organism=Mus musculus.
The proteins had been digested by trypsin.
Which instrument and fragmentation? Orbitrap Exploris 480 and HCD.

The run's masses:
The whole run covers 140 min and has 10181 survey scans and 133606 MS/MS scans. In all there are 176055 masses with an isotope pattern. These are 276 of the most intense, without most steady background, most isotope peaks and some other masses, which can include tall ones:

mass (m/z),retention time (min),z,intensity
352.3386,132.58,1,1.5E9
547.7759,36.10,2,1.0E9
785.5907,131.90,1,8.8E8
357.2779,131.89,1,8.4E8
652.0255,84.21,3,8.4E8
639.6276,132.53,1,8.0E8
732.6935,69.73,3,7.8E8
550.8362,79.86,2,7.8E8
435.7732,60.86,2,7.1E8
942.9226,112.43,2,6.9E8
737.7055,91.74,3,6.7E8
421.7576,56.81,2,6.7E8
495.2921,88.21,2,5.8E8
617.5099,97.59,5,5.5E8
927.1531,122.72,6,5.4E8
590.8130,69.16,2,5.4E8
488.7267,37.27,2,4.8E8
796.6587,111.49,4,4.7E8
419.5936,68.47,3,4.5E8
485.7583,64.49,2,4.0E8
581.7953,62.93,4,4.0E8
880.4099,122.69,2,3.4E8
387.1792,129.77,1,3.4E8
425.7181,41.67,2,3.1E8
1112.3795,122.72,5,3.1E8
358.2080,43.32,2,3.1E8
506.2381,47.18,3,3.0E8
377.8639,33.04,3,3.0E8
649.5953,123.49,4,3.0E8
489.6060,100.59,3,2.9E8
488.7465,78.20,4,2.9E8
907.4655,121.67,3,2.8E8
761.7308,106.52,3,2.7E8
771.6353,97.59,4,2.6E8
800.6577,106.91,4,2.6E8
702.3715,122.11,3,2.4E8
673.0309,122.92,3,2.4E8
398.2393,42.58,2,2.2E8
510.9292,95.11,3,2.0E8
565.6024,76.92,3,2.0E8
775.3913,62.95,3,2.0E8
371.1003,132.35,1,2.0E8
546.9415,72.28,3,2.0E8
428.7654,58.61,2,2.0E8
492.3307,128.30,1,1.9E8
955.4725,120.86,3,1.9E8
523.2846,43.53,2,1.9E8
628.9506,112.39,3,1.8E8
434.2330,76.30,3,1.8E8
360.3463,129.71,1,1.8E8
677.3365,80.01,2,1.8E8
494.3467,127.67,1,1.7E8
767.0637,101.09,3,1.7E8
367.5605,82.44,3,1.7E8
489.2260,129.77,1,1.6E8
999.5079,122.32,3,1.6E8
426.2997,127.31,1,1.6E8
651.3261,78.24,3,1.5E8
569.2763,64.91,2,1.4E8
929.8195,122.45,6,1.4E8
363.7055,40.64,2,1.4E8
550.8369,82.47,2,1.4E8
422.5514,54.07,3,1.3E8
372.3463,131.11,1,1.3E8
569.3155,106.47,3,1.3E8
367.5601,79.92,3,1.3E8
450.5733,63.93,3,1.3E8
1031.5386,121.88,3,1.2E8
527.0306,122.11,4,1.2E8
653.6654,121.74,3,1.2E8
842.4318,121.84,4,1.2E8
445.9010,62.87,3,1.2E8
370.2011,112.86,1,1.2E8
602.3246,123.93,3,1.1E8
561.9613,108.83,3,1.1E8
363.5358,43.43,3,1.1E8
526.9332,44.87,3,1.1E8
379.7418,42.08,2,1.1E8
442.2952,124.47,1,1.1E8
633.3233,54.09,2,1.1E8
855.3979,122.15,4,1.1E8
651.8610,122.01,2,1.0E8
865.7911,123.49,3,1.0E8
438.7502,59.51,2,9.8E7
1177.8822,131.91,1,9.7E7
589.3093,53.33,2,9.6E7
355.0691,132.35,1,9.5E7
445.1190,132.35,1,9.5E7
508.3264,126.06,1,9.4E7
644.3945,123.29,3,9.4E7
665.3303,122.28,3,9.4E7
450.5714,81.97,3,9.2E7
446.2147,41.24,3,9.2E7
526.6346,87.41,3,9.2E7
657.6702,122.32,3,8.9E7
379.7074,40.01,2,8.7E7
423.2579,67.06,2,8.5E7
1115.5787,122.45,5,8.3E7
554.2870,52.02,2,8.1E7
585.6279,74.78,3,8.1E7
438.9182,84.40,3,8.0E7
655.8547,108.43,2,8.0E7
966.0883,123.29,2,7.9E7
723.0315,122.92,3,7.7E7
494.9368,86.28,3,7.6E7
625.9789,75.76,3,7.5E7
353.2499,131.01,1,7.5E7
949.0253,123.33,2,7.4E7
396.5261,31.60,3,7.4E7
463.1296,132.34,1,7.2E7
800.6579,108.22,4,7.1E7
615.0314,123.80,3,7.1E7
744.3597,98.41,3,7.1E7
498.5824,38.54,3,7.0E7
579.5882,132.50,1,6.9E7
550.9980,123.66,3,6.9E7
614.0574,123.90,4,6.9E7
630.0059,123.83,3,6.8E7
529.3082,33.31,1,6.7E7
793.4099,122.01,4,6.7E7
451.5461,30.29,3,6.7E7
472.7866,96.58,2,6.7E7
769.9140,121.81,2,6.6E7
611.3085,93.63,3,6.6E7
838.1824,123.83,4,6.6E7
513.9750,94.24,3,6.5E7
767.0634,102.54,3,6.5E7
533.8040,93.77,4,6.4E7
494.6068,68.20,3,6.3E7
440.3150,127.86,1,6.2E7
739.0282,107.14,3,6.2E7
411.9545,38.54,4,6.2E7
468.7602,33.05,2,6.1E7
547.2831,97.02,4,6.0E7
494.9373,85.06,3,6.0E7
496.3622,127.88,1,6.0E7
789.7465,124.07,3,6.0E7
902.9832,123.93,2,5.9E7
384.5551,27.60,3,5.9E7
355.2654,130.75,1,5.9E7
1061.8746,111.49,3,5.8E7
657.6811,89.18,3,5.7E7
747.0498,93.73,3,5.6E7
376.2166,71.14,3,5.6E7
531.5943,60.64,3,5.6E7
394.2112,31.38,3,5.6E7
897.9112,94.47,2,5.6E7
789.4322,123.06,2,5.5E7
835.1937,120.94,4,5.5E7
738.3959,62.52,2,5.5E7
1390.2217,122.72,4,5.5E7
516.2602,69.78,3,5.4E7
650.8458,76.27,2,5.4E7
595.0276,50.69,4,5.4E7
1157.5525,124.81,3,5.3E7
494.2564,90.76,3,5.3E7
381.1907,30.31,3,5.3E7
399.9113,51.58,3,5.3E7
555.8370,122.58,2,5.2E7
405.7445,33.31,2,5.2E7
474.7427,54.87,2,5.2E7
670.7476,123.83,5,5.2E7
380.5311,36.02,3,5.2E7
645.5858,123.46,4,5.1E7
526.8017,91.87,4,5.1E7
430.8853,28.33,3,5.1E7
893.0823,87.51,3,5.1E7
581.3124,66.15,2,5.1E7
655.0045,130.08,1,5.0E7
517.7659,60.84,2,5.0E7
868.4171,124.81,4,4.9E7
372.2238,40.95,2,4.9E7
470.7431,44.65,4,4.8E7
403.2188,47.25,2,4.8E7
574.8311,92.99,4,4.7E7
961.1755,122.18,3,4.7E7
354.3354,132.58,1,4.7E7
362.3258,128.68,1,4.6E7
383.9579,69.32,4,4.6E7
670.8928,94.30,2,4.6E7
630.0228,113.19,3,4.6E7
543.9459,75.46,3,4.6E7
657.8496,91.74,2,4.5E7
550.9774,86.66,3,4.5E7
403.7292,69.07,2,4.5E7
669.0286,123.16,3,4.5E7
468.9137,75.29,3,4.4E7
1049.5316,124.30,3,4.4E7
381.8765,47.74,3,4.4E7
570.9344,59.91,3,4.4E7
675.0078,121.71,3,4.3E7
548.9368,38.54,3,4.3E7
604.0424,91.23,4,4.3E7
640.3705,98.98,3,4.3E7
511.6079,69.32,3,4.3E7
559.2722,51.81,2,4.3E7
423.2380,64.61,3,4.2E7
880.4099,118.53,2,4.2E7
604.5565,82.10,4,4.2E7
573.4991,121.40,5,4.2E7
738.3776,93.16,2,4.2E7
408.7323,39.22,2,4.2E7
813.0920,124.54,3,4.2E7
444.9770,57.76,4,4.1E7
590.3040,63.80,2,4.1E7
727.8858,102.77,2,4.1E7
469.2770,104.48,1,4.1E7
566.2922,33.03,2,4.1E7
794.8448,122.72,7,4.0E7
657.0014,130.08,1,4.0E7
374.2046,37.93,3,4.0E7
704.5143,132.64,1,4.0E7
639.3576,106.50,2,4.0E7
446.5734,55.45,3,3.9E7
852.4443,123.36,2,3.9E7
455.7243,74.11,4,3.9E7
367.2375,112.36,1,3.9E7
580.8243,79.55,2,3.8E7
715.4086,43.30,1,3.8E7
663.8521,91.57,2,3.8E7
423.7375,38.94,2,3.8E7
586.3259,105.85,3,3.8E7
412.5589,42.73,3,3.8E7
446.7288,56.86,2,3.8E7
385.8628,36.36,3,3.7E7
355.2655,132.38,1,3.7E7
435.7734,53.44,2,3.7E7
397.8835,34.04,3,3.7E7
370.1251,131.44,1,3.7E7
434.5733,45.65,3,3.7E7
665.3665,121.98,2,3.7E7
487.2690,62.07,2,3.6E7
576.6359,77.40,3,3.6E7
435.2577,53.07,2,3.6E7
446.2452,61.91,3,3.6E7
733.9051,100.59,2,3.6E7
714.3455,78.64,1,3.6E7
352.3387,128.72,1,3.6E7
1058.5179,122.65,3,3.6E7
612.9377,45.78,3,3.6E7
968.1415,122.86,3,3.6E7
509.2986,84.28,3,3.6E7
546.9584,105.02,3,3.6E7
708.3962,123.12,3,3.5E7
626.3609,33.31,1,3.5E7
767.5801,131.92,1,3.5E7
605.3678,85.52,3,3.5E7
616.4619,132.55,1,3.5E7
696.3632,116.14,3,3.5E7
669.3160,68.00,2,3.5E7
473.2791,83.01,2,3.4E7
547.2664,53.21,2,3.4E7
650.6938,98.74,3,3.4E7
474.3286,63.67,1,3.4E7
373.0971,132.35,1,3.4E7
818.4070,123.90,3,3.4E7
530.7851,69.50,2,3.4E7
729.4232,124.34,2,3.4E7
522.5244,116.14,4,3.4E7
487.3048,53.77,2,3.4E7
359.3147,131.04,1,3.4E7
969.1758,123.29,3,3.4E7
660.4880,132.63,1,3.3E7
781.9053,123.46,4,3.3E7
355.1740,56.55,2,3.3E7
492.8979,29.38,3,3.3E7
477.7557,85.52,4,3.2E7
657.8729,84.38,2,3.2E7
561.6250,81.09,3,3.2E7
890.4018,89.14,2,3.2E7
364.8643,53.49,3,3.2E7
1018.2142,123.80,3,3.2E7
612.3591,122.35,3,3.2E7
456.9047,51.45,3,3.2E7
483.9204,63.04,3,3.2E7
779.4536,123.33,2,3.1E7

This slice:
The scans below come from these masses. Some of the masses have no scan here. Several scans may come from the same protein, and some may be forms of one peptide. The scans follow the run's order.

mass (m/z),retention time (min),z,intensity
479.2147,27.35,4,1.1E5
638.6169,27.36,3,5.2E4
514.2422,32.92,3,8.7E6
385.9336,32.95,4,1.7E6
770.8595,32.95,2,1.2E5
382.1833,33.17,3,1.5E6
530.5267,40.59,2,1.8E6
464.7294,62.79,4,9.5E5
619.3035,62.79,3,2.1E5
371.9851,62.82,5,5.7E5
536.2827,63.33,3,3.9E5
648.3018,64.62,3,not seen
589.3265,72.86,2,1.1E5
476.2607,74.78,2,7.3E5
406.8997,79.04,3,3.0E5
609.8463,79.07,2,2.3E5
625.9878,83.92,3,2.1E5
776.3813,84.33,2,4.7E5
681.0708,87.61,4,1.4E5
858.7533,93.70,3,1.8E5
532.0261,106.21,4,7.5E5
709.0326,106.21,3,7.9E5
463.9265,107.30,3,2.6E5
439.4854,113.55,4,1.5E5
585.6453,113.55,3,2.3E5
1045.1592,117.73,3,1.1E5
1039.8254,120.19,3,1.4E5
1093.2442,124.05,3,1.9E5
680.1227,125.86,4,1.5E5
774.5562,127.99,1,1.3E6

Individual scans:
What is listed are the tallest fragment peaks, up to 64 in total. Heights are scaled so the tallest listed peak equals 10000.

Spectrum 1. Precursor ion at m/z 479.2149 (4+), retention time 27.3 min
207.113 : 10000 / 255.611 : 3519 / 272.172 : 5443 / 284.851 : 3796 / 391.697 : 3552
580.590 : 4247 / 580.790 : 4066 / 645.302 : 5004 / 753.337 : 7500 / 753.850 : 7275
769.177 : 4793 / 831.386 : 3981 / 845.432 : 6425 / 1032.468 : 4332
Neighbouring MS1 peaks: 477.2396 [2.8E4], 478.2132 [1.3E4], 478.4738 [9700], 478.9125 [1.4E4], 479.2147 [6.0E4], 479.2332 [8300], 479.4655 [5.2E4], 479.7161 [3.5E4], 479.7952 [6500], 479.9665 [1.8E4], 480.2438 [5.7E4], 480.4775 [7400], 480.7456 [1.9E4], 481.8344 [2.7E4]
Peak identities:
y2+ +PR	272.17
y9+	1032.47
y10++ +K	580.79
y11++ +E	645.30
y13++ +SE	753.34
b16+++	580.59
Likeliest peptide: SSSFSEEKGESDDEKPR (prob. 90%)

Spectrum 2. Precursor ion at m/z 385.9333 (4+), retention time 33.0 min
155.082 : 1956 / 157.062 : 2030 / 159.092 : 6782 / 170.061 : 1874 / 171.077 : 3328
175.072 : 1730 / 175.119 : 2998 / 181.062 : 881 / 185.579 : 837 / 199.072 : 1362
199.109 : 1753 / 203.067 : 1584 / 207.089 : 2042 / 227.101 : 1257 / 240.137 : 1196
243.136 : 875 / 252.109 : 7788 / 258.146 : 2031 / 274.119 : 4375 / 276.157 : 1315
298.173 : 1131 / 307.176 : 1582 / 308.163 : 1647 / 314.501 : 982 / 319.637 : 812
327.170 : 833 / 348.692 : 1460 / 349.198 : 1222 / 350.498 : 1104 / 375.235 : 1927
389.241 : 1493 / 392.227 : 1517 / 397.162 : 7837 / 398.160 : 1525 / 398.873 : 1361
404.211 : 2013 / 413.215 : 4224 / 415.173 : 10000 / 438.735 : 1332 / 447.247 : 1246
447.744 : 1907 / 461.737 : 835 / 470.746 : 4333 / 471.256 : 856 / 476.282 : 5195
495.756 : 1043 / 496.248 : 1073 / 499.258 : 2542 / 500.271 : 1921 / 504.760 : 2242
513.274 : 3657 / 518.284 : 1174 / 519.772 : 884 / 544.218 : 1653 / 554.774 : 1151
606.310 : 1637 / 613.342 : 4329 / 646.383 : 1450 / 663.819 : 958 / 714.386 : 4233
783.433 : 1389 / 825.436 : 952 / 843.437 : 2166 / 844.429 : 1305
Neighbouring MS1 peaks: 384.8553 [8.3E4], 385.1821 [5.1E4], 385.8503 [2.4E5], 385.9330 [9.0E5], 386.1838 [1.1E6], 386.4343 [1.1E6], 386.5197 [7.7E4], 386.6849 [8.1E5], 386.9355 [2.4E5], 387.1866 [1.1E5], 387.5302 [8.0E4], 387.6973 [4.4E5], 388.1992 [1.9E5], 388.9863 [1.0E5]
Peak identities:
y1+ +R	175.12
y3+ +SL	375.24
y4+ +T	476.28
y5+ +H	613.34
y5++	307.18
y6+ +T	714.39
y7+ +E	843.44
y8++ +P	470.75
y9++ +G	499.26
b2+ +HN	252.11
b3+ +Y	415.17
b4+ +E	544.22
y5-H2O++	298.17
y6-H2O++	348.69
y7-H2O++	413.22
y8-H2O++	461.74
y10-H2O++	554.77
b3-H2O+	397.16
internal GP	155.08
internal PE-CO	199.11
internal PE	227.10
Likeliest peptide: HNYEGPETHTSLR (prob. 99%)

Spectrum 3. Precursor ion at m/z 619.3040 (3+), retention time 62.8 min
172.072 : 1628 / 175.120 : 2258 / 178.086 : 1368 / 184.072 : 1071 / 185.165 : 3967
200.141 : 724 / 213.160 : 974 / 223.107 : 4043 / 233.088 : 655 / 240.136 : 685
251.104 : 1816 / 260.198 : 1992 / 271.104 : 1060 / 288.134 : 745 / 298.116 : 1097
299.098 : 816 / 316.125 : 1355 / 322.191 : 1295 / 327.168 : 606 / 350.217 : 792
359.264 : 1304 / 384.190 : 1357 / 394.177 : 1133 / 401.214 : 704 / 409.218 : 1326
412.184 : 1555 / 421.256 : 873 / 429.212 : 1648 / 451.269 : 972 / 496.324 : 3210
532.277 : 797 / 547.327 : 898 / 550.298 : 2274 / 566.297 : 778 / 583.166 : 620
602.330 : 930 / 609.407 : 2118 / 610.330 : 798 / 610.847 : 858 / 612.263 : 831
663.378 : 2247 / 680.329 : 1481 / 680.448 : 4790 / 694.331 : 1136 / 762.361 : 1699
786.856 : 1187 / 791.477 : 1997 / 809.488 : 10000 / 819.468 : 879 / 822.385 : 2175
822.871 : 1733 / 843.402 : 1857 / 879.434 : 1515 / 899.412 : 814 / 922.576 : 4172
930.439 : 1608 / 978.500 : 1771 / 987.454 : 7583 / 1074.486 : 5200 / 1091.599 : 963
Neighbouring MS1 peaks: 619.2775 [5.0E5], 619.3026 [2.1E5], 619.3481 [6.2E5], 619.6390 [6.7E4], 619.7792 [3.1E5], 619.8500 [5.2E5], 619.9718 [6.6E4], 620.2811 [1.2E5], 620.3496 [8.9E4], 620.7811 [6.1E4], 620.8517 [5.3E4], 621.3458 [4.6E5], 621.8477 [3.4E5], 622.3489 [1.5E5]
Peak identities:
y1+ +R	175.12
y2+ +F	322.19
y3+ +S	409.22
y6+ +HTD	762.36
y7+ +H	899.41
y11++	694.33
y13++ +GQ	786.86
y14++ +A	822.39
b2+ +VI	213.16
y10-NH3++	612.26
b5-H2O+	451.27
a2+	185.17
Likeliest peptide: VIAGQFFGHHHTDSFR (prob. 99%)
Further peaks fit a co-eluting peptide: GSGNLEAIHVIK, 2+, precursor 619.35. Ions: y2+ 260.20, b4+ 316.13, y3+ 359.26, b5+ 429.21, y4+ 496.32, y5+ 609.41, y6+ 680.45, y7+ 809.49, b9+ 879.43, y8+ 922.58, b10+ 978.50

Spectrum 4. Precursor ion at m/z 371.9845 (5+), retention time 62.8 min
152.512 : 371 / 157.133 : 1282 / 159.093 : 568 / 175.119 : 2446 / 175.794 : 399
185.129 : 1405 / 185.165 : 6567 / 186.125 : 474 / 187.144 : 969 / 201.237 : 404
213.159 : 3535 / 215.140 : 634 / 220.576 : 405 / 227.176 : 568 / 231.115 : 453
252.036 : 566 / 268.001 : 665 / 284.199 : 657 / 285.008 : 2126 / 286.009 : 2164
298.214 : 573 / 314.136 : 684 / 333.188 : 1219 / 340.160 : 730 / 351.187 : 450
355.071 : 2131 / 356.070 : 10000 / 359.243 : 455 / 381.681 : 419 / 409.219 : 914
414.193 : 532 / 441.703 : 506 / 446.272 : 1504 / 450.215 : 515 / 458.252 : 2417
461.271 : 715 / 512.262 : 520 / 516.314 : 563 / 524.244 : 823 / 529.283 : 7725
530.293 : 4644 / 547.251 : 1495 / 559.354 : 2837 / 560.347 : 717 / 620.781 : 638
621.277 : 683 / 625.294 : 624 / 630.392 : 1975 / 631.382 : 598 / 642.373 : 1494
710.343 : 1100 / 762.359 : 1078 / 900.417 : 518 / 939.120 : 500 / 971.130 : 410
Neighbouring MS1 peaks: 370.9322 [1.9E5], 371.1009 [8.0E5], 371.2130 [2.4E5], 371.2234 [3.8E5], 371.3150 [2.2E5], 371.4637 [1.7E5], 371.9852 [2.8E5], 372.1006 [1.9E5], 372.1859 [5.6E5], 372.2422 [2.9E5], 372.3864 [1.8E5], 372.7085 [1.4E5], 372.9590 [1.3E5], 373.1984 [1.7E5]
Same neutral mass as scan 3, in a different charge state and at about the same time. Recurring here: that scan's b2+, y1+, y3+ and y6+.
Peak identities:
y1+ +R	175.12
y3+ +SF	409.22
y4+ +D	524.24
y5+ +T	625.29
y6+ +H	762.36
y6++	381.68
y7++ +H	450.22
y9++ +GH	547.25
y10++ +F	620.78
y10+++	414.19
b2+ +VI	213.16
b3+ +A	284.20
y7-NH3++	441.70
a2+	185.17
Likeliest peptide: VIAGQFFGHHHTDSFR (prob. 99%)

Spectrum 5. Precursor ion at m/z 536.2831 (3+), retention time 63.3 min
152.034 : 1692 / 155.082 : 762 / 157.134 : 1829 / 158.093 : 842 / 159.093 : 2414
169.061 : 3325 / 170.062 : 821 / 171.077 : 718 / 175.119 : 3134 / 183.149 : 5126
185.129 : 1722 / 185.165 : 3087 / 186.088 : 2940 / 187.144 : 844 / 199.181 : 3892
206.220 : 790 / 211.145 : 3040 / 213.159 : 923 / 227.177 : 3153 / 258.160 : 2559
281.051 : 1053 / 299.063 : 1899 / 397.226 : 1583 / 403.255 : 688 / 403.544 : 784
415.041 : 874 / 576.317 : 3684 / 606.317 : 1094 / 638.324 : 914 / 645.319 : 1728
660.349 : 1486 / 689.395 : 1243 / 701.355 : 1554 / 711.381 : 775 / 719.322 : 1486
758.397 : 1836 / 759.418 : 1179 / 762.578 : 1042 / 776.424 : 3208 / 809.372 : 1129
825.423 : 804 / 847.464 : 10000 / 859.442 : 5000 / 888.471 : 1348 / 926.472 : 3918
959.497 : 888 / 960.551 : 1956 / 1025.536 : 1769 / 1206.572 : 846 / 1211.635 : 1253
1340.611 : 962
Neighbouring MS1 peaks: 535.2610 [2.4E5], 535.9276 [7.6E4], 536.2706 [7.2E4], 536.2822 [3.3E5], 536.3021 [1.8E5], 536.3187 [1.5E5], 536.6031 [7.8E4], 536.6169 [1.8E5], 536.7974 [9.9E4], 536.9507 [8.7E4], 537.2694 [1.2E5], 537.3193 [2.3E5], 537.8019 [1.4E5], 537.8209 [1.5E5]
Peak identities:
y7+	825.42
y8+ +T	926.47
y9+ +V	1025.54
y10++ +W	606.32
y12++ +PI	711.38
b2+ +GQ	186.09
b2-NH3+	169.06
a2+	158.09
imm(W)	159.09
Likeliest peptide: GQPIWVTANHQEVK (prob. 90%)

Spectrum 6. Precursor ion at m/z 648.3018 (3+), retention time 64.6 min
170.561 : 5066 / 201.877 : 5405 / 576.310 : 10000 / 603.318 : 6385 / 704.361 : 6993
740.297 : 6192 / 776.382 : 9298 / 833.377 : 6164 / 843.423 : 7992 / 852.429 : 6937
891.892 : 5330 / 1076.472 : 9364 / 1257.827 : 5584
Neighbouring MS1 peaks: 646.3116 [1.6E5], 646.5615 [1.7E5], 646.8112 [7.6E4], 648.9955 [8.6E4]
Peak identities:
y5+	576.31
y6+ +Q	704.36
b5+	603.32
b7+ +DD	833.38
b9+ +QD	1076.47
Likeliest peptide: ERFGIDDQDYQNSVTR (prob. 90%)

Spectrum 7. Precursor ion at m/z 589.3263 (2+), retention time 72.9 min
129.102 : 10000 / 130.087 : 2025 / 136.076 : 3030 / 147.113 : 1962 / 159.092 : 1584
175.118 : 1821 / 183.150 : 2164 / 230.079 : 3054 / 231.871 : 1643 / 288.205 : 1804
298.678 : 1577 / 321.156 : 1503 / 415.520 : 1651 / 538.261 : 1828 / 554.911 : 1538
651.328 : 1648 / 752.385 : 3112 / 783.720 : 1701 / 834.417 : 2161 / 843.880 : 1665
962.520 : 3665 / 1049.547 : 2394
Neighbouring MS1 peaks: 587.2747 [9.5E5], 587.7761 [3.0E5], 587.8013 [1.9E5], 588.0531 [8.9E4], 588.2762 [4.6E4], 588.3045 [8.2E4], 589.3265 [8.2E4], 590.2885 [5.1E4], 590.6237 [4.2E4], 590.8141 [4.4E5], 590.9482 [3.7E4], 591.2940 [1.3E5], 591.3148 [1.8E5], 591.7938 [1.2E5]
Peak identities:
y1+ +K	147.11
y4+ +EDF	538.26
y5+ +L	651.33
y6+ +T	752.39
y8+ +PL	962.52
y9+ +S	1049.55
y1-H2O+	129.10
y1-NH3+	130.09
Likeliest peptide: KSPLTLEDFK (prob. 99%)

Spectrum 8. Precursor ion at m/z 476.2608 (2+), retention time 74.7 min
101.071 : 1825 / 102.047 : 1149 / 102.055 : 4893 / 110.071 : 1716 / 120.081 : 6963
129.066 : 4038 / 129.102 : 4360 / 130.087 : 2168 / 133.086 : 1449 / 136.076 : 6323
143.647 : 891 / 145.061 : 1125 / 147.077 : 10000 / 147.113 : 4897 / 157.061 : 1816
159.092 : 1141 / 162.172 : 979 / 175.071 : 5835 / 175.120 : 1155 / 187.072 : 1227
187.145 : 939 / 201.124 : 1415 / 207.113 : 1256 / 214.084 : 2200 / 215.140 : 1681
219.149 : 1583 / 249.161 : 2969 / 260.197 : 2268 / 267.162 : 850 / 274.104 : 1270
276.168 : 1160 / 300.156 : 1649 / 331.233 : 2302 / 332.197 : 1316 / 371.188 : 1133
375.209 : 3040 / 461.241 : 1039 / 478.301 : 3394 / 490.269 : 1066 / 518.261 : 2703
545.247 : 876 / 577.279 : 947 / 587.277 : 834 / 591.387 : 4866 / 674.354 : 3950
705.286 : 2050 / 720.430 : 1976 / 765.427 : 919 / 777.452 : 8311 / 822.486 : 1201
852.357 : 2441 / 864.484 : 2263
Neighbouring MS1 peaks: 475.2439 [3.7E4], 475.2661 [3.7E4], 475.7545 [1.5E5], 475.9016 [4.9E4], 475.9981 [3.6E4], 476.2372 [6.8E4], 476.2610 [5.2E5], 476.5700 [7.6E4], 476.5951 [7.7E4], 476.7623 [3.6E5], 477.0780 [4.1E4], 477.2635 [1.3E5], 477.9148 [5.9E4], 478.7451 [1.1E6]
Peak identities:
y1+ +K	147.11
y2+ +I	260.20
y3+ +A	331.23
y4+ +F	478.30
y5+ +L	591.39
y6+ +E	720.43
y7+ +G	777.45
y8+ +S	864.48
b2+ +SS	175.07
y1-H2O+	129.10
y1-NH3+	130.09
b2-H2O+	157.06
b3-H2O+	214.08
a2+	147.08
internal SG	145.06
internal GE	187.07
internal SGE	274.10
internal GEL	300.16
internal LFA	332.20
internal ELFA	461.24
imm(E)	102.06
imm(F)	120.08
Likeliest peptide: SSGELFAIK (prob. 99%)

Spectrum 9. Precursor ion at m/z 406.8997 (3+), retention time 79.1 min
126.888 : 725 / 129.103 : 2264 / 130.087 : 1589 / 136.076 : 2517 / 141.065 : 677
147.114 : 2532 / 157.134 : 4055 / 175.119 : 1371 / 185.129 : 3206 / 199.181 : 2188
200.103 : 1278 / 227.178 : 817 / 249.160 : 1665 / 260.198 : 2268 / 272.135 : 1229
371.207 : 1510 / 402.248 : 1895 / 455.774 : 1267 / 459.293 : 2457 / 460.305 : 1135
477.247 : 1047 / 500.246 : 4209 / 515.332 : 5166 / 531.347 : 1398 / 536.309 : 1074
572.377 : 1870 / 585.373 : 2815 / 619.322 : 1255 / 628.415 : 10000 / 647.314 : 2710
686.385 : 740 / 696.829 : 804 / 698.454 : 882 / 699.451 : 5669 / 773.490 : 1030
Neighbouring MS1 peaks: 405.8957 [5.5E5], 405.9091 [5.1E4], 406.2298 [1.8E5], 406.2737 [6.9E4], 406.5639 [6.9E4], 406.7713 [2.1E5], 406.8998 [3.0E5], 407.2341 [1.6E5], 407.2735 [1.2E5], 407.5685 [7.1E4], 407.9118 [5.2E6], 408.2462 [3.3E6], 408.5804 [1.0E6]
Peak identities:
y1+ +K	147.11
y2+ +L	260.20
y4+ +AQ	459.29
y5+ +L	572.38
b2+ +RD	272.14
b3+ +V	371.21
b4+ +E	500.25
b5+ +F	647.31
y1-H2O+	129.10
y1-NH3+	130.09
a5+	619.32
Likeliest peptide: RDVEFLAQLK (prob. 99%)

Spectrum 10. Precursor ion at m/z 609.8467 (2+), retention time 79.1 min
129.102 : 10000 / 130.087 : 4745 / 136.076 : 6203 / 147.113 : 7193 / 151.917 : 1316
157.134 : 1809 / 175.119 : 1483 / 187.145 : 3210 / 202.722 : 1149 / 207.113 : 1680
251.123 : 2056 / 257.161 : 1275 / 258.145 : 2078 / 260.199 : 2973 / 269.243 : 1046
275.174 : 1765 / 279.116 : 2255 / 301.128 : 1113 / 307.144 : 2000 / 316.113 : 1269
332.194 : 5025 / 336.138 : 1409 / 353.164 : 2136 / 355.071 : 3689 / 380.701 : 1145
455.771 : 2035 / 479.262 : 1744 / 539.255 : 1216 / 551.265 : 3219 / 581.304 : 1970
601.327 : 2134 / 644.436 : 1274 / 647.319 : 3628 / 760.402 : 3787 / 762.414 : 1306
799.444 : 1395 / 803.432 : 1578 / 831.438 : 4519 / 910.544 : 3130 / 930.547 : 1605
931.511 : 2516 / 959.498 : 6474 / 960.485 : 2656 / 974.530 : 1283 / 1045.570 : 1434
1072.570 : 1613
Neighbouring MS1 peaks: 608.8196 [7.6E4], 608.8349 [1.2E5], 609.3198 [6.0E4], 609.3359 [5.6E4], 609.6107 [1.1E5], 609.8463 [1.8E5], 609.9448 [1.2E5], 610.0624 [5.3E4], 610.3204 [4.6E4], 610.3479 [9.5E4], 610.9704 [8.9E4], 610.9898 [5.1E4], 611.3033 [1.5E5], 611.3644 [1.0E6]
The same neutral mass as scan 9, in a different charge state and at about the same time. Recurring here: scan 9's b5+, y1+ and y2+.
Peak identities:
y1+ +K	147.11
y2+ +L	260.20
b5+	647.32
b6+ +L	760.40
b6++	380.70
b7+ +A	831.44
b8+ +Q	959.50
b9+ +L	1072.57
y1-H2O+	129.10
y1-NH3+	130.09
y9-NH3+	1045.57
p-NH3++	601.33
Likeliest peptide: RDVEFLAQLK (prob. 98%)

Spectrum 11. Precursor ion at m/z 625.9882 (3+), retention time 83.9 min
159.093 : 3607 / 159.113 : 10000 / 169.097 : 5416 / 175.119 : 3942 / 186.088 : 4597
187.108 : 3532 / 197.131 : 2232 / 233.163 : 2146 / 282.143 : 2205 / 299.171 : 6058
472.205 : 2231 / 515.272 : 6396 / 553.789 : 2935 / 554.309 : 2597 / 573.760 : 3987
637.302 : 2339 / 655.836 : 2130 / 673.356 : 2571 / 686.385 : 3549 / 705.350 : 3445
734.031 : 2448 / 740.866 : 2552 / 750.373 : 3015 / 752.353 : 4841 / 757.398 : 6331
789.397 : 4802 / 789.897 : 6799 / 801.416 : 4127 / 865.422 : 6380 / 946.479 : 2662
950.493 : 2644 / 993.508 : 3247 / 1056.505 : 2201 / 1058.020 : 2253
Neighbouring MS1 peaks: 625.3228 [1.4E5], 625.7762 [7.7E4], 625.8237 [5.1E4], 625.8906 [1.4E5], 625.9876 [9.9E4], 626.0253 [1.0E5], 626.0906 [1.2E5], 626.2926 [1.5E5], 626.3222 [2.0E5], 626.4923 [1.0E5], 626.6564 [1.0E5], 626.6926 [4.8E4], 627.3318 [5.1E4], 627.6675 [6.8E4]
Peak identities:
y1+ +R	175.12
y5+	637.30
y6+ +I	750.37
y7+ +D	865.42
y8+ +K	993.51
y9++ +I	553.79
y12++ +TSD	705.35
y13++ +A	740.87
y14++ +P	789.40
b2+ +QG	186.09
b3+ +L	299.17
y6-CH4SO+	686.39
y7-CH4SO+	801.42
y12-CH4SO++	673.36
y14-CH4SO++	757.40
b3-NH3+	282.14
b8-H2O+	752.35
internal PATSD	472.21
y14++ 13C	789.90
Likeliest peptide: QGLPATSDIKDIDSLM(ox)R (prob. 99%)

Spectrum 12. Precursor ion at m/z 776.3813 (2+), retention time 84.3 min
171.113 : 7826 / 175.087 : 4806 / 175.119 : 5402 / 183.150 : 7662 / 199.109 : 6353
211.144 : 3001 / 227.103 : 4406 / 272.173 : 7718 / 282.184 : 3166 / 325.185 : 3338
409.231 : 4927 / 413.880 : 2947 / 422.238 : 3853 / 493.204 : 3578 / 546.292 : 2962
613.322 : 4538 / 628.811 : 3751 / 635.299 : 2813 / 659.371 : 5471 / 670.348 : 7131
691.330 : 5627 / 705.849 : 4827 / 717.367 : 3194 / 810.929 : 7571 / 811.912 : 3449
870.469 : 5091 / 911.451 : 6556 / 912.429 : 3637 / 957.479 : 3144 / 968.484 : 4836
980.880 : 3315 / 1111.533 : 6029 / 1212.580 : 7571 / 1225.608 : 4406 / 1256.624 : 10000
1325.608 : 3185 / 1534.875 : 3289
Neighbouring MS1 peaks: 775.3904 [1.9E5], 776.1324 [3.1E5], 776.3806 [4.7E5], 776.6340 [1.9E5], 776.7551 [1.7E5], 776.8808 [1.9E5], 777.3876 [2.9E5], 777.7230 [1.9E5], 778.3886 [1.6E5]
Peak identities:
y1+ +R	175.12
y5+	635.30
y9+	1111.53
y10+ +T	1212.58
b2+ +LP	211.14
a2+	183.15
Likeliest peptide: LPETSLFETEETR (prob. 85%)

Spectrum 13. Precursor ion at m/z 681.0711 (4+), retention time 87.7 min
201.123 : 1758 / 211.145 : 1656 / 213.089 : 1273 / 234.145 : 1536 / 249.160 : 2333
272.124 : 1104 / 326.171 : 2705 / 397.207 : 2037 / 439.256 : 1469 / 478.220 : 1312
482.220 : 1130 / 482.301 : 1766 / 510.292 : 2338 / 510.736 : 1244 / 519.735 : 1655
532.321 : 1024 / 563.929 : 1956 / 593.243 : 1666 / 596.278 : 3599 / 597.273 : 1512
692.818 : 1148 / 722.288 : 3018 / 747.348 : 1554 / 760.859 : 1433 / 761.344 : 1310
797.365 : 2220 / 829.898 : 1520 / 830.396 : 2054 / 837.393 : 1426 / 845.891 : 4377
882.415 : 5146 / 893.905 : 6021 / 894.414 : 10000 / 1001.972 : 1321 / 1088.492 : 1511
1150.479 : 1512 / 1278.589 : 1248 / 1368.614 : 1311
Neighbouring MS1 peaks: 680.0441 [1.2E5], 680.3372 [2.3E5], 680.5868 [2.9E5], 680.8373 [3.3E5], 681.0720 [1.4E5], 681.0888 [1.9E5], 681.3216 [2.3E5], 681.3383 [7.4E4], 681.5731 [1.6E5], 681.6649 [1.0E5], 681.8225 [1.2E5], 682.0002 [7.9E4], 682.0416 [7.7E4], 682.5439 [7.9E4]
Peak identities:
y2+ +SK	234.15
y4+ +ED	478.22
y5+ +D	593.24
y6+ +E	722.29
y10+	1150.48
y11+ +K	1278.59
y13++ +LE	760.86
b9+	1088.49
Likeliest peptide: NVKFPEEDEILEKDEALEDEDSK (prob. 90%)

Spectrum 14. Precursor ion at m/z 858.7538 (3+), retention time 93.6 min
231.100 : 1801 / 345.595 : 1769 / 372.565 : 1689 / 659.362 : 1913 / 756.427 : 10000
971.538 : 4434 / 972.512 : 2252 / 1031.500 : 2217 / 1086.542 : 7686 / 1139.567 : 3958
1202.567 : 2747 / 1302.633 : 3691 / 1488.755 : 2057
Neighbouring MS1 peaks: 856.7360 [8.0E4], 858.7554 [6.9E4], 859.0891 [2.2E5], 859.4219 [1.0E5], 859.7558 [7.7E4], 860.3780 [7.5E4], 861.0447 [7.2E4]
Peak identities:
y5+	659.36
y6+ +P	756.43
y8+ +SQ(deam)	972.51
y9+ +N	1086.54
y20++	1202.57
b11+	1139.57
b12+ +Y	1302.63
Likeliest peptide: AVTELGRPDAEYWNSQ(deam)PEILER (prob. 75%); or AVTELGRPDAEYWN(deam)SQPEILER (prob. 10%)
Positional isomers that this scan does not fully resolve.

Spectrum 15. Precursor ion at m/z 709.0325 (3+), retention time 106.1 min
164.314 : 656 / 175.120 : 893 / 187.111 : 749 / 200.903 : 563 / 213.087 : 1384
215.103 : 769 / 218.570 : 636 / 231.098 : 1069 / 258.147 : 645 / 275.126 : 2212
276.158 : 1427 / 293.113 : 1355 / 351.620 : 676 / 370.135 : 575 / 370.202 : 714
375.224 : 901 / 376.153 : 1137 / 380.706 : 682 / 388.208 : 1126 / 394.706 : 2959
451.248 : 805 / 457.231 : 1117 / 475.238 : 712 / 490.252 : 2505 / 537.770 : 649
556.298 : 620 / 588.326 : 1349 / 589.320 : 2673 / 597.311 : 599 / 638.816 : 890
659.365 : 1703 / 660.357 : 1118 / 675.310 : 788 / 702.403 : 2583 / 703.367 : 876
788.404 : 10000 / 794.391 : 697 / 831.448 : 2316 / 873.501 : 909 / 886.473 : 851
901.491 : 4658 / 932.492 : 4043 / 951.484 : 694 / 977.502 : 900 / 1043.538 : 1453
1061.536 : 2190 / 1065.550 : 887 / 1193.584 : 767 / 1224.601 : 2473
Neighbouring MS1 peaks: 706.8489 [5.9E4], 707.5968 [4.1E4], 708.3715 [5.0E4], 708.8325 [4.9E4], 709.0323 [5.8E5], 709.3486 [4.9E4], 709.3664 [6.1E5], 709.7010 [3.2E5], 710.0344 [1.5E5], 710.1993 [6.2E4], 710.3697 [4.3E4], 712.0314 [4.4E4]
Peak identities:
y2+ +EK	276.16
y3+ +V	375.22
y4+ +D	490.25
y5+ +V	589.32
y6+ +L	702.40
y7+ +E	831.45
y8+ +T	932.49
y9+ +E	1061.54
y10+ +Y	1224.60
b2+ +HH	275.13
b3+ +I	388.21
b4+ +S	475.24
b5+ +I	588.33
b6+ +A	659.37
b7+ +E	788.40
b7++	394.71
b8+ +I	901.49
b8++	451.25
b10+ +YE	1193.58
y2-H2O+	258.15
y9-H2O+	1043.54
b3-H2O+	370.20
b4-H2O+	457.23
b11-H2O++	638.82
a8+	873.50
internal ET-H2O	213.09
internal VD	215.10
internal ET	231.10
internal YE	293.11
Likeliest peptide: HHISIAEIYETELVDVEK (prob. 99%)

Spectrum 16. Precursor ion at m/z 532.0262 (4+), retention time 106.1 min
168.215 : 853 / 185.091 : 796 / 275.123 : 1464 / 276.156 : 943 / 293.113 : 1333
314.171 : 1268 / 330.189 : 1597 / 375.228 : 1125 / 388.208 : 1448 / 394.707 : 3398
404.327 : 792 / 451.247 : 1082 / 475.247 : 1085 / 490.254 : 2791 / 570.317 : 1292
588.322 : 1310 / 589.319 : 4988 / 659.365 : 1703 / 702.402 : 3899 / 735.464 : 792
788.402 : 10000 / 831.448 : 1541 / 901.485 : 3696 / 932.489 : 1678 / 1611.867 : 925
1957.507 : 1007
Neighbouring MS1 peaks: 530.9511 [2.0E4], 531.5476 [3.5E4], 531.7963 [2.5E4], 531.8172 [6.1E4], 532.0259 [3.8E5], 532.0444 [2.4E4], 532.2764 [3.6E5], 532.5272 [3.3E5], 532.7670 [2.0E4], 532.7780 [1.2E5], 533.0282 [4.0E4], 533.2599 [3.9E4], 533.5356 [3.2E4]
Same neutral mass as scan 15, at another charge and at about the same time. The peaks in common include that scan's b8++, y2+, y3+, y4+, y5+, y6+, y7+ and y8+.
Peak identities:
y2+ +EK	276.16
y3+ +V	375.23
y4+ +D	490.25
y5+ +V	589.32
y6+ +L	702.40
y7+ +E	831.45
y8+ +T	932.49
b2+ +HH	275.12
b3+ +I	388.21
b4+ +S	475.25
b5+ +I	588.32
b6+ +A	659.37
b6++	330.19
b7+ +E	788.40
b7++	394.71
b8+ +I	901.49
b8++	451.25
b5-H2O+	570.32
internal YE	293.11
internal IAE	314.17
Likeliest peptide: HHISIAEIYETELVDVEK (prob. 99%)

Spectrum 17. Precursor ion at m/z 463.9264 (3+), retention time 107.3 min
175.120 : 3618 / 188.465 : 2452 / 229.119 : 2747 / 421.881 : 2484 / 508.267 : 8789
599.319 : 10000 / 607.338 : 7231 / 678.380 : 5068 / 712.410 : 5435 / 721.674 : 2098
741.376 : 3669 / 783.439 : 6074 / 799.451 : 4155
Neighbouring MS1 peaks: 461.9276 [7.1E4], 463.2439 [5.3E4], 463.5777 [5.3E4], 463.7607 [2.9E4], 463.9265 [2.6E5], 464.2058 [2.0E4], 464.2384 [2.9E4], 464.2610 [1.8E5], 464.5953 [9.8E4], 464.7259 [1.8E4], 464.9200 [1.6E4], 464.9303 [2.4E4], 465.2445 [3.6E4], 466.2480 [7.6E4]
Peak identities:
y1+ +R	175.12
y3+ +FW	508.27
y4+ +V	607.34
y5+ +A	678.38
b5+	599.32
b6+ +L	712.41
b7+ +A	783.44
Likeliest peptide: ARELELAVFWR (prob. 99%)

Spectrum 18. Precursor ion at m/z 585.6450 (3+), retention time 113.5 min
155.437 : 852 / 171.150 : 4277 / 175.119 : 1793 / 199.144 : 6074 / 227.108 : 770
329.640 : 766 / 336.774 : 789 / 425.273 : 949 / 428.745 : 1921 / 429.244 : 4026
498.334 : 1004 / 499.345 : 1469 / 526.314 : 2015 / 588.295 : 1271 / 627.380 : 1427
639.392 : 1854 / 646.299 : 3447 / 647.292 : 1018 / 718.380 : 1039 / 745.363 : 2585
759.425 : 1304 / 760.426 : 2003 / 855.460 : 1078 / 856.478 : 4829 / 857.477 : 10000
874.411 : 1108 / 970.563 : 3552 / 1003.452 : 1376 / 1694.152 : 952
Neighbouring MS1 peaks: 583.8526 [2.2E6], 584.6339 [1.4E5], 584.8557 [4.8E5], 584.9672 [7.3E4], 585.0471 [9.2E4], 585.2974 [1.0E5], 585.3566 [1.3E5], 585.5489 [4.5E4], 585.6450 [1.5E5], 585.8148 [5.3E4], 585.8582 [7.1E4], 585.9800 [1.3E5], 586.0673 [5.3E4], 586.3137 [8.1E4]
Peak identities:
y1+ +R	175.12
y4+ +TLH	526.31
y5+ +L	639.39
b5+	646.30
b6+ +V	745.36
b7+ +E	874.41
b8+ +E	1003.45
Likeliest peptide: RESSWVEELLTLHR (prob. 99%)

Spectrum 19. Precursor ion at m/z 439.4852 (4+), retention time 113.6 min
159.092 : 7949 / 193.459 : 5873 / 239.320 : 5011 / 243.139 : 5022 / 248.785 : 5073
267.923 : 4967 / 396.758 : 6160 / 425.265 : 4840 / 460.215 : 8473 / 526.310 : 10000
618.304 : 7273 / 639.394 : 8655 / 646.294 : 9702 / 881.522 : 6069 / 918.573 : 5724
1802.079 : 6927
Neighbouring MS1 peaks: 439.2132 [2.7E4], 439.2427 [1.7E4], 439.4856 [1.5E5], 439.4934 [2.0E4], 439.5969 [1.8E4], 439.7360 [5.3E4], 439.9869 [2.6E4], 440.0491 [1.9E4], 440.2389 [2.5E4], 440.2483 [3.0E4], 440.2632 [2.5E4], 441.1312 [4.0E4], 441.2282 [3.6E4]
Same neutral mass as scan 18, in a different charge state and at about the same time. The peaks in common include that scan's b5+, y4+ and y5+.
Peak identities:
y3+ +LHR	425.27
y4+ +T	526.31
y5+ +L	639.39
y7+ +EL	881.52
b4+	460.22
b5+ +W	646.29
a5+	618.30
imm(W)	159.09
Likeliest peptide: RESSWVEELLTLHR (prob. 90%)

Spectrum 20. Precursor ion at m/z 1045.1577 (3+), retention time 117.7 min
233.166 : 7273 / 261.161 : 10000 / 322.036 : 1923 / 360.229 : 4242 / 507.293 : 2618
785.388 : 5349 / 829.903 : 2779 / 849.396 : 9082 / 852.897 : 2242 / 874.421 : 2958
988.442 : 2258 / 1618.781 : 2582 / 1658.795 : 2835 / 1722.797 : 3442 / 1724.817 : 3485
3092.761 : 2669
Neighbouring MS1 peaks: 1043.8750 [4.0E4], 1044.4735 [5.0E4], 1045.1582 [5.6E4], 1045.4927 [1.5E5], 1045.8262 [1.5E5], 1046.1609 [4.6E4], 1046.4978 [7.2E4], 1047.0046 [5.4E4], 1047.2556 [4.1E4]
Peak identities:
y7+	849.40
y15+	1722.80
b2+ +FL	261.16
b3+ +V	360.23
b4+ +F	507.29
y7-CH4SO+	785.39
y15-H2O++	852.90
b14-H2O+	1618.78
a2+	233.17
Likeliest peptide: FLVFVANFDENDPKTFEGVDPQNTSM(ox)R (prob. 60%)

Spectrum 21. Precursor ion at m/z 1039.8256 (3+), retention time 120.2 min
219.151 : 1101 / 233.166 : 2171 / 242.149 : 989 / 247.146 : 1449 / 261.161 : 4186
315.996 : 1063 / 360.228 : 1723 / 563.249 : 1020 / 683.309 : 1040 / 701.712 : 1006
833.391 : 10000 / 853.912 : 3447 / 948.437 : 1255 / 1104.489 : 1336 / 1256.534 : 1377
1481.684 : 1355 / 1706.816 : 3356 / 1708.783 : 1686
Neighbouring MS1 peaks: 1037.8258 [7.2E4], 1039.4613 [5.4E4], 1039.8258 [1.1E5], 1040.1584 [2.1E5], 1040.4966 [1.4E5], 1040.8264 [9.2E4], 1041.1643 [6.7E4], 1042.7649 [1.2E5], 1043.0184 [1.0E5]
Peak identities:
y7+	833.39
y8+ +D	948.44
y10+ +GV	1104.49
y13+ +TFE	1481.68
y15+ +PK	1706.82
y15++	853.91
y22++	1256.53
b2+ +FL	261.16
b3+ +V	360.23
a2+	233.17
internal VF-CO	219.15
internal VF	247.15
Likeliest peptide: FLVFVANFDENDPKTFEGVDPQNTSMR (prob. 90%)

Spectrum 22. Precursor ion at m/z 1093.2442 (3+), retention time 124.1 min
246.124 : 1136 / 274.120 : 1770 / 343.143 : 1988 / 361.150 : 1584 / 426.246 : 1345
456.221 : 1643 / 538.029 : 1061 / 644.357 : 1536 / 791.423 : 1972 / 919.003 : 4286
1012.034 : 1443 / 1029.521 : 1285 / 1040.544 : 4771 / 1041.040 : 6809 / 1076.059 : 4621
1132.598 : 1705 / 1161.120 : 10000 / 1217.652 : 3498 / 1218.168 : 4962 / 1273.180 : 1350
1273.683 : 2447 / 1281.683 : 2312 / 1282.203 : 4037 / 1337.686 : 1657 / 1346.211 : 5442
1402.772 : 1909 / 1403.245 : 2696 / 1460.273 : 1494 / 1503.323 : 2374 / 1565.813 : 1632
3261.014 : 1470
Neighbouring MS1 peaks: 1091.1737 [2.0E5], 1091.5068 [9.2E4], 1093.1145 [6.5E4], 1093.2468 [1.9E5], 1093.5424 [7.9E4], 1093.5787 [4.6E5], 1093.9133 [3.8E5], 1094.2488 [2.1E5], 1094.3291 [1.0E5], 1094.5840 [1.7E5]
Peak identities:
y13++	791.42
y16++ +LAA	919.00
y18++ +AD	1012.03
y19++ +G	1040.54
y20++ +A	1076.06
y21++ +L	1132.60
y22++ +G	1161.12
y23++ +L	1217.65
y24++ +Q	1281.68
y25++ +E	1346.21
y26++ +L	1402.77
b2+ +SW	274.12
b3+ +S	361.15
y24-NH3++	1273.18
y25-NH3++	1337.69
b3-H2O+	343.14
b4-H2O+	456.22
a2+	246.12
y19++ 13C	1041.04
y24-NH3++ 13C	1273.68
Likeliest peptide: SWSLLEQLGLAGADLAAPGVQQQLELERER (prob. 90%)

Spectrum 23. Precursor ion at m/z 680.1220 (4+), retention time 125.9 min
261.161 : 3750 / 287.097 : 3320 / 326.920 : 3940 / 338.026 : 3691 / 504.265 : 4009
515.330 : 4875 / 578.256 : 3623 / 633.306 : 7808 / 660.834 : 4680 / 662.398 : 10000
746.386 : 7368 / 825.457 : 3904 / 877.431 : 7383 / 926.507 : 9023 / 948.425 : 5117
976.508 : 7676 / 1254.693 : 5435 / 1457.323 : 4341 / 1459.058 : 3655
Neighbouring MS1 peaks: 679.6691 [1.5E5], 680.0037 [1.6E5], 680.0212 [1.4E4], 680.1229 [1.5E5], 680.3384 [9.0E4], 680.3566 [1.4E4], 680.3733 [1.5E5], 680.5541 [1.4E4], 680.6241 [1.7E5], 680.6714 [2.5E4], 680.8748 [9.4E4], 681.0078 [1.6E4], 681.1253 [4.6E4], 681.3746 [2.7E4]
Peak identities:
y4+	515.33
y5+ +F	662.40
y6+ +Y	825.46
y7+ +T	926.51
b2+ +IF	261.16
Likeliest peptide: IFEYDRATLNLKDLVTYFLNLR (prob. 60%)

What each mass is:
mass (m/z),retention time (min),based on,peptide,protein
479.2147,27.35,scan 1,SSSFSEEKGESDDEKPR,Acin1
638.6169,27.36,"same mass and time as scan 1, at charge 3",SSSFSEEKGESDDEKPR,Acin1
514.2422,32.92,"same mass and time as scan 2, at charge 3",HNYEGPETHTSLR,H2-Ab1
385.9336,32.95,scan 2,HNYEGPETHTSLR,H2-Ab1
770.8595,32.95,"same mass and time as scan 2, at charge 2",HNYEGPETHTSLR,H2-Ab1
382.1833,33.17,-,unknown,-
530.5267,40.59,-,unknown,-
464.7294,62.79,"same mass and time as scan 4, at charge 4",VIAGQFFGHHHTDSFR,Smpdl3b
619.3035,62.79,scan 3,VIAGQFFGHHHTDSFR,Smpdl3b
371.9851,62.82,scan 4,VIAGQFFGHHHTDSFR,Smpdl3b
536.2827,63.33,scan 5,GQPIWVTANHQEVK,Enpp1
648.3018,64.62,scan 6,ERFGIDDQDYQNSVTR,Pip4k2b
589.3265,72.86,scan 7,KSPLTLEDFK,Pkn1
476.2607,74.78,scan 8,SSGELFAIK,Pkn1
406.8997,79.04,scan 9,RDVEFLAQLK,Pip4k2b
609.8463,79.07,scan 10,RDVEFLAQLK,Pip4k2b
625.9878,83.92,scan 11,QGLPATSDIKDIDSLM(ox)R,Atp8a1
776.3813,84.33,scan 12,LPETSLFETEETR,Kars1
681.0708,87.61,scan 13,NVKFPEEDEILEKDEALEDEDSK,Eif2s2
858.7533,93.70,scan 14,AVTELGRPDAEYWNSQ(deam)PEILER (site uncertain),H2-Ab1
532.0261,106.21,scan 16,HHISIAEIYETELVDVEK,Napa
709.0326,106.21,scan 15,HHISIAEIYETELVDVEK,Napa
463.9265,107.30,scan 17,ARELELAVFWR,Pkn1
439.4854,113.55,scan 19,RESSWVEELLTLHR,Enpp1
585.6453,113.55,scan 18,RESSWVEELLTLHR,Enpp1
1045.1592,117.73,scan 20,FLVFVANFDENDPKTFEGVDPQNTSM(ox)R (uncertain),"Gdi1, if the peptide is right"
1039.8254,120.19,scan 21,FLVFVANFDENDPKTFEGVDPQNTSMR,Gdi1
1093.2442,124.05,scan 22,SWSLLEQLGLAGADLAAPGVQQQLELERER,Pkn1
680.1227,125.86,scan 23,IFEYDRATLNLKDLVTYFLNLR (uncertain),"Smpdl3b, if the peptide is right"
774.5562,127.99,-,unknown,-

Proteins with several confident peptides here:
- Scans 2 and 14: 2 peptides of H-2 class II histocompatibility antigen, A beta chain (H2-Ab1, P14483). These scans cover residues 76-97 and 108-120 of its 265 residues.
- Scans 5, 18 and 19: 2 peptides of Ectonucleotide pyrophosphatase/phosphodiesterase family member 1 (Enpp1, P06802). These scans cover residues 285-298 and 854-867 of its 906 residues.
- Scans 6, 9 and 10: 2 peptides of Phosphatidylinositol 5-phosphate 4-kinase type-2 beta (Pip4k2b, Q80XI4). These scans cover residues 108-123 and 266-275 of its 416 residues.
- Scans 7, 8, 17 and 22: 4 peptides of Serine/threonine-protein kinase N1 (Pkn1, P70268). These scans cover residues 12-41, 429-439, 611-620 and 640-648 of its 946 residues.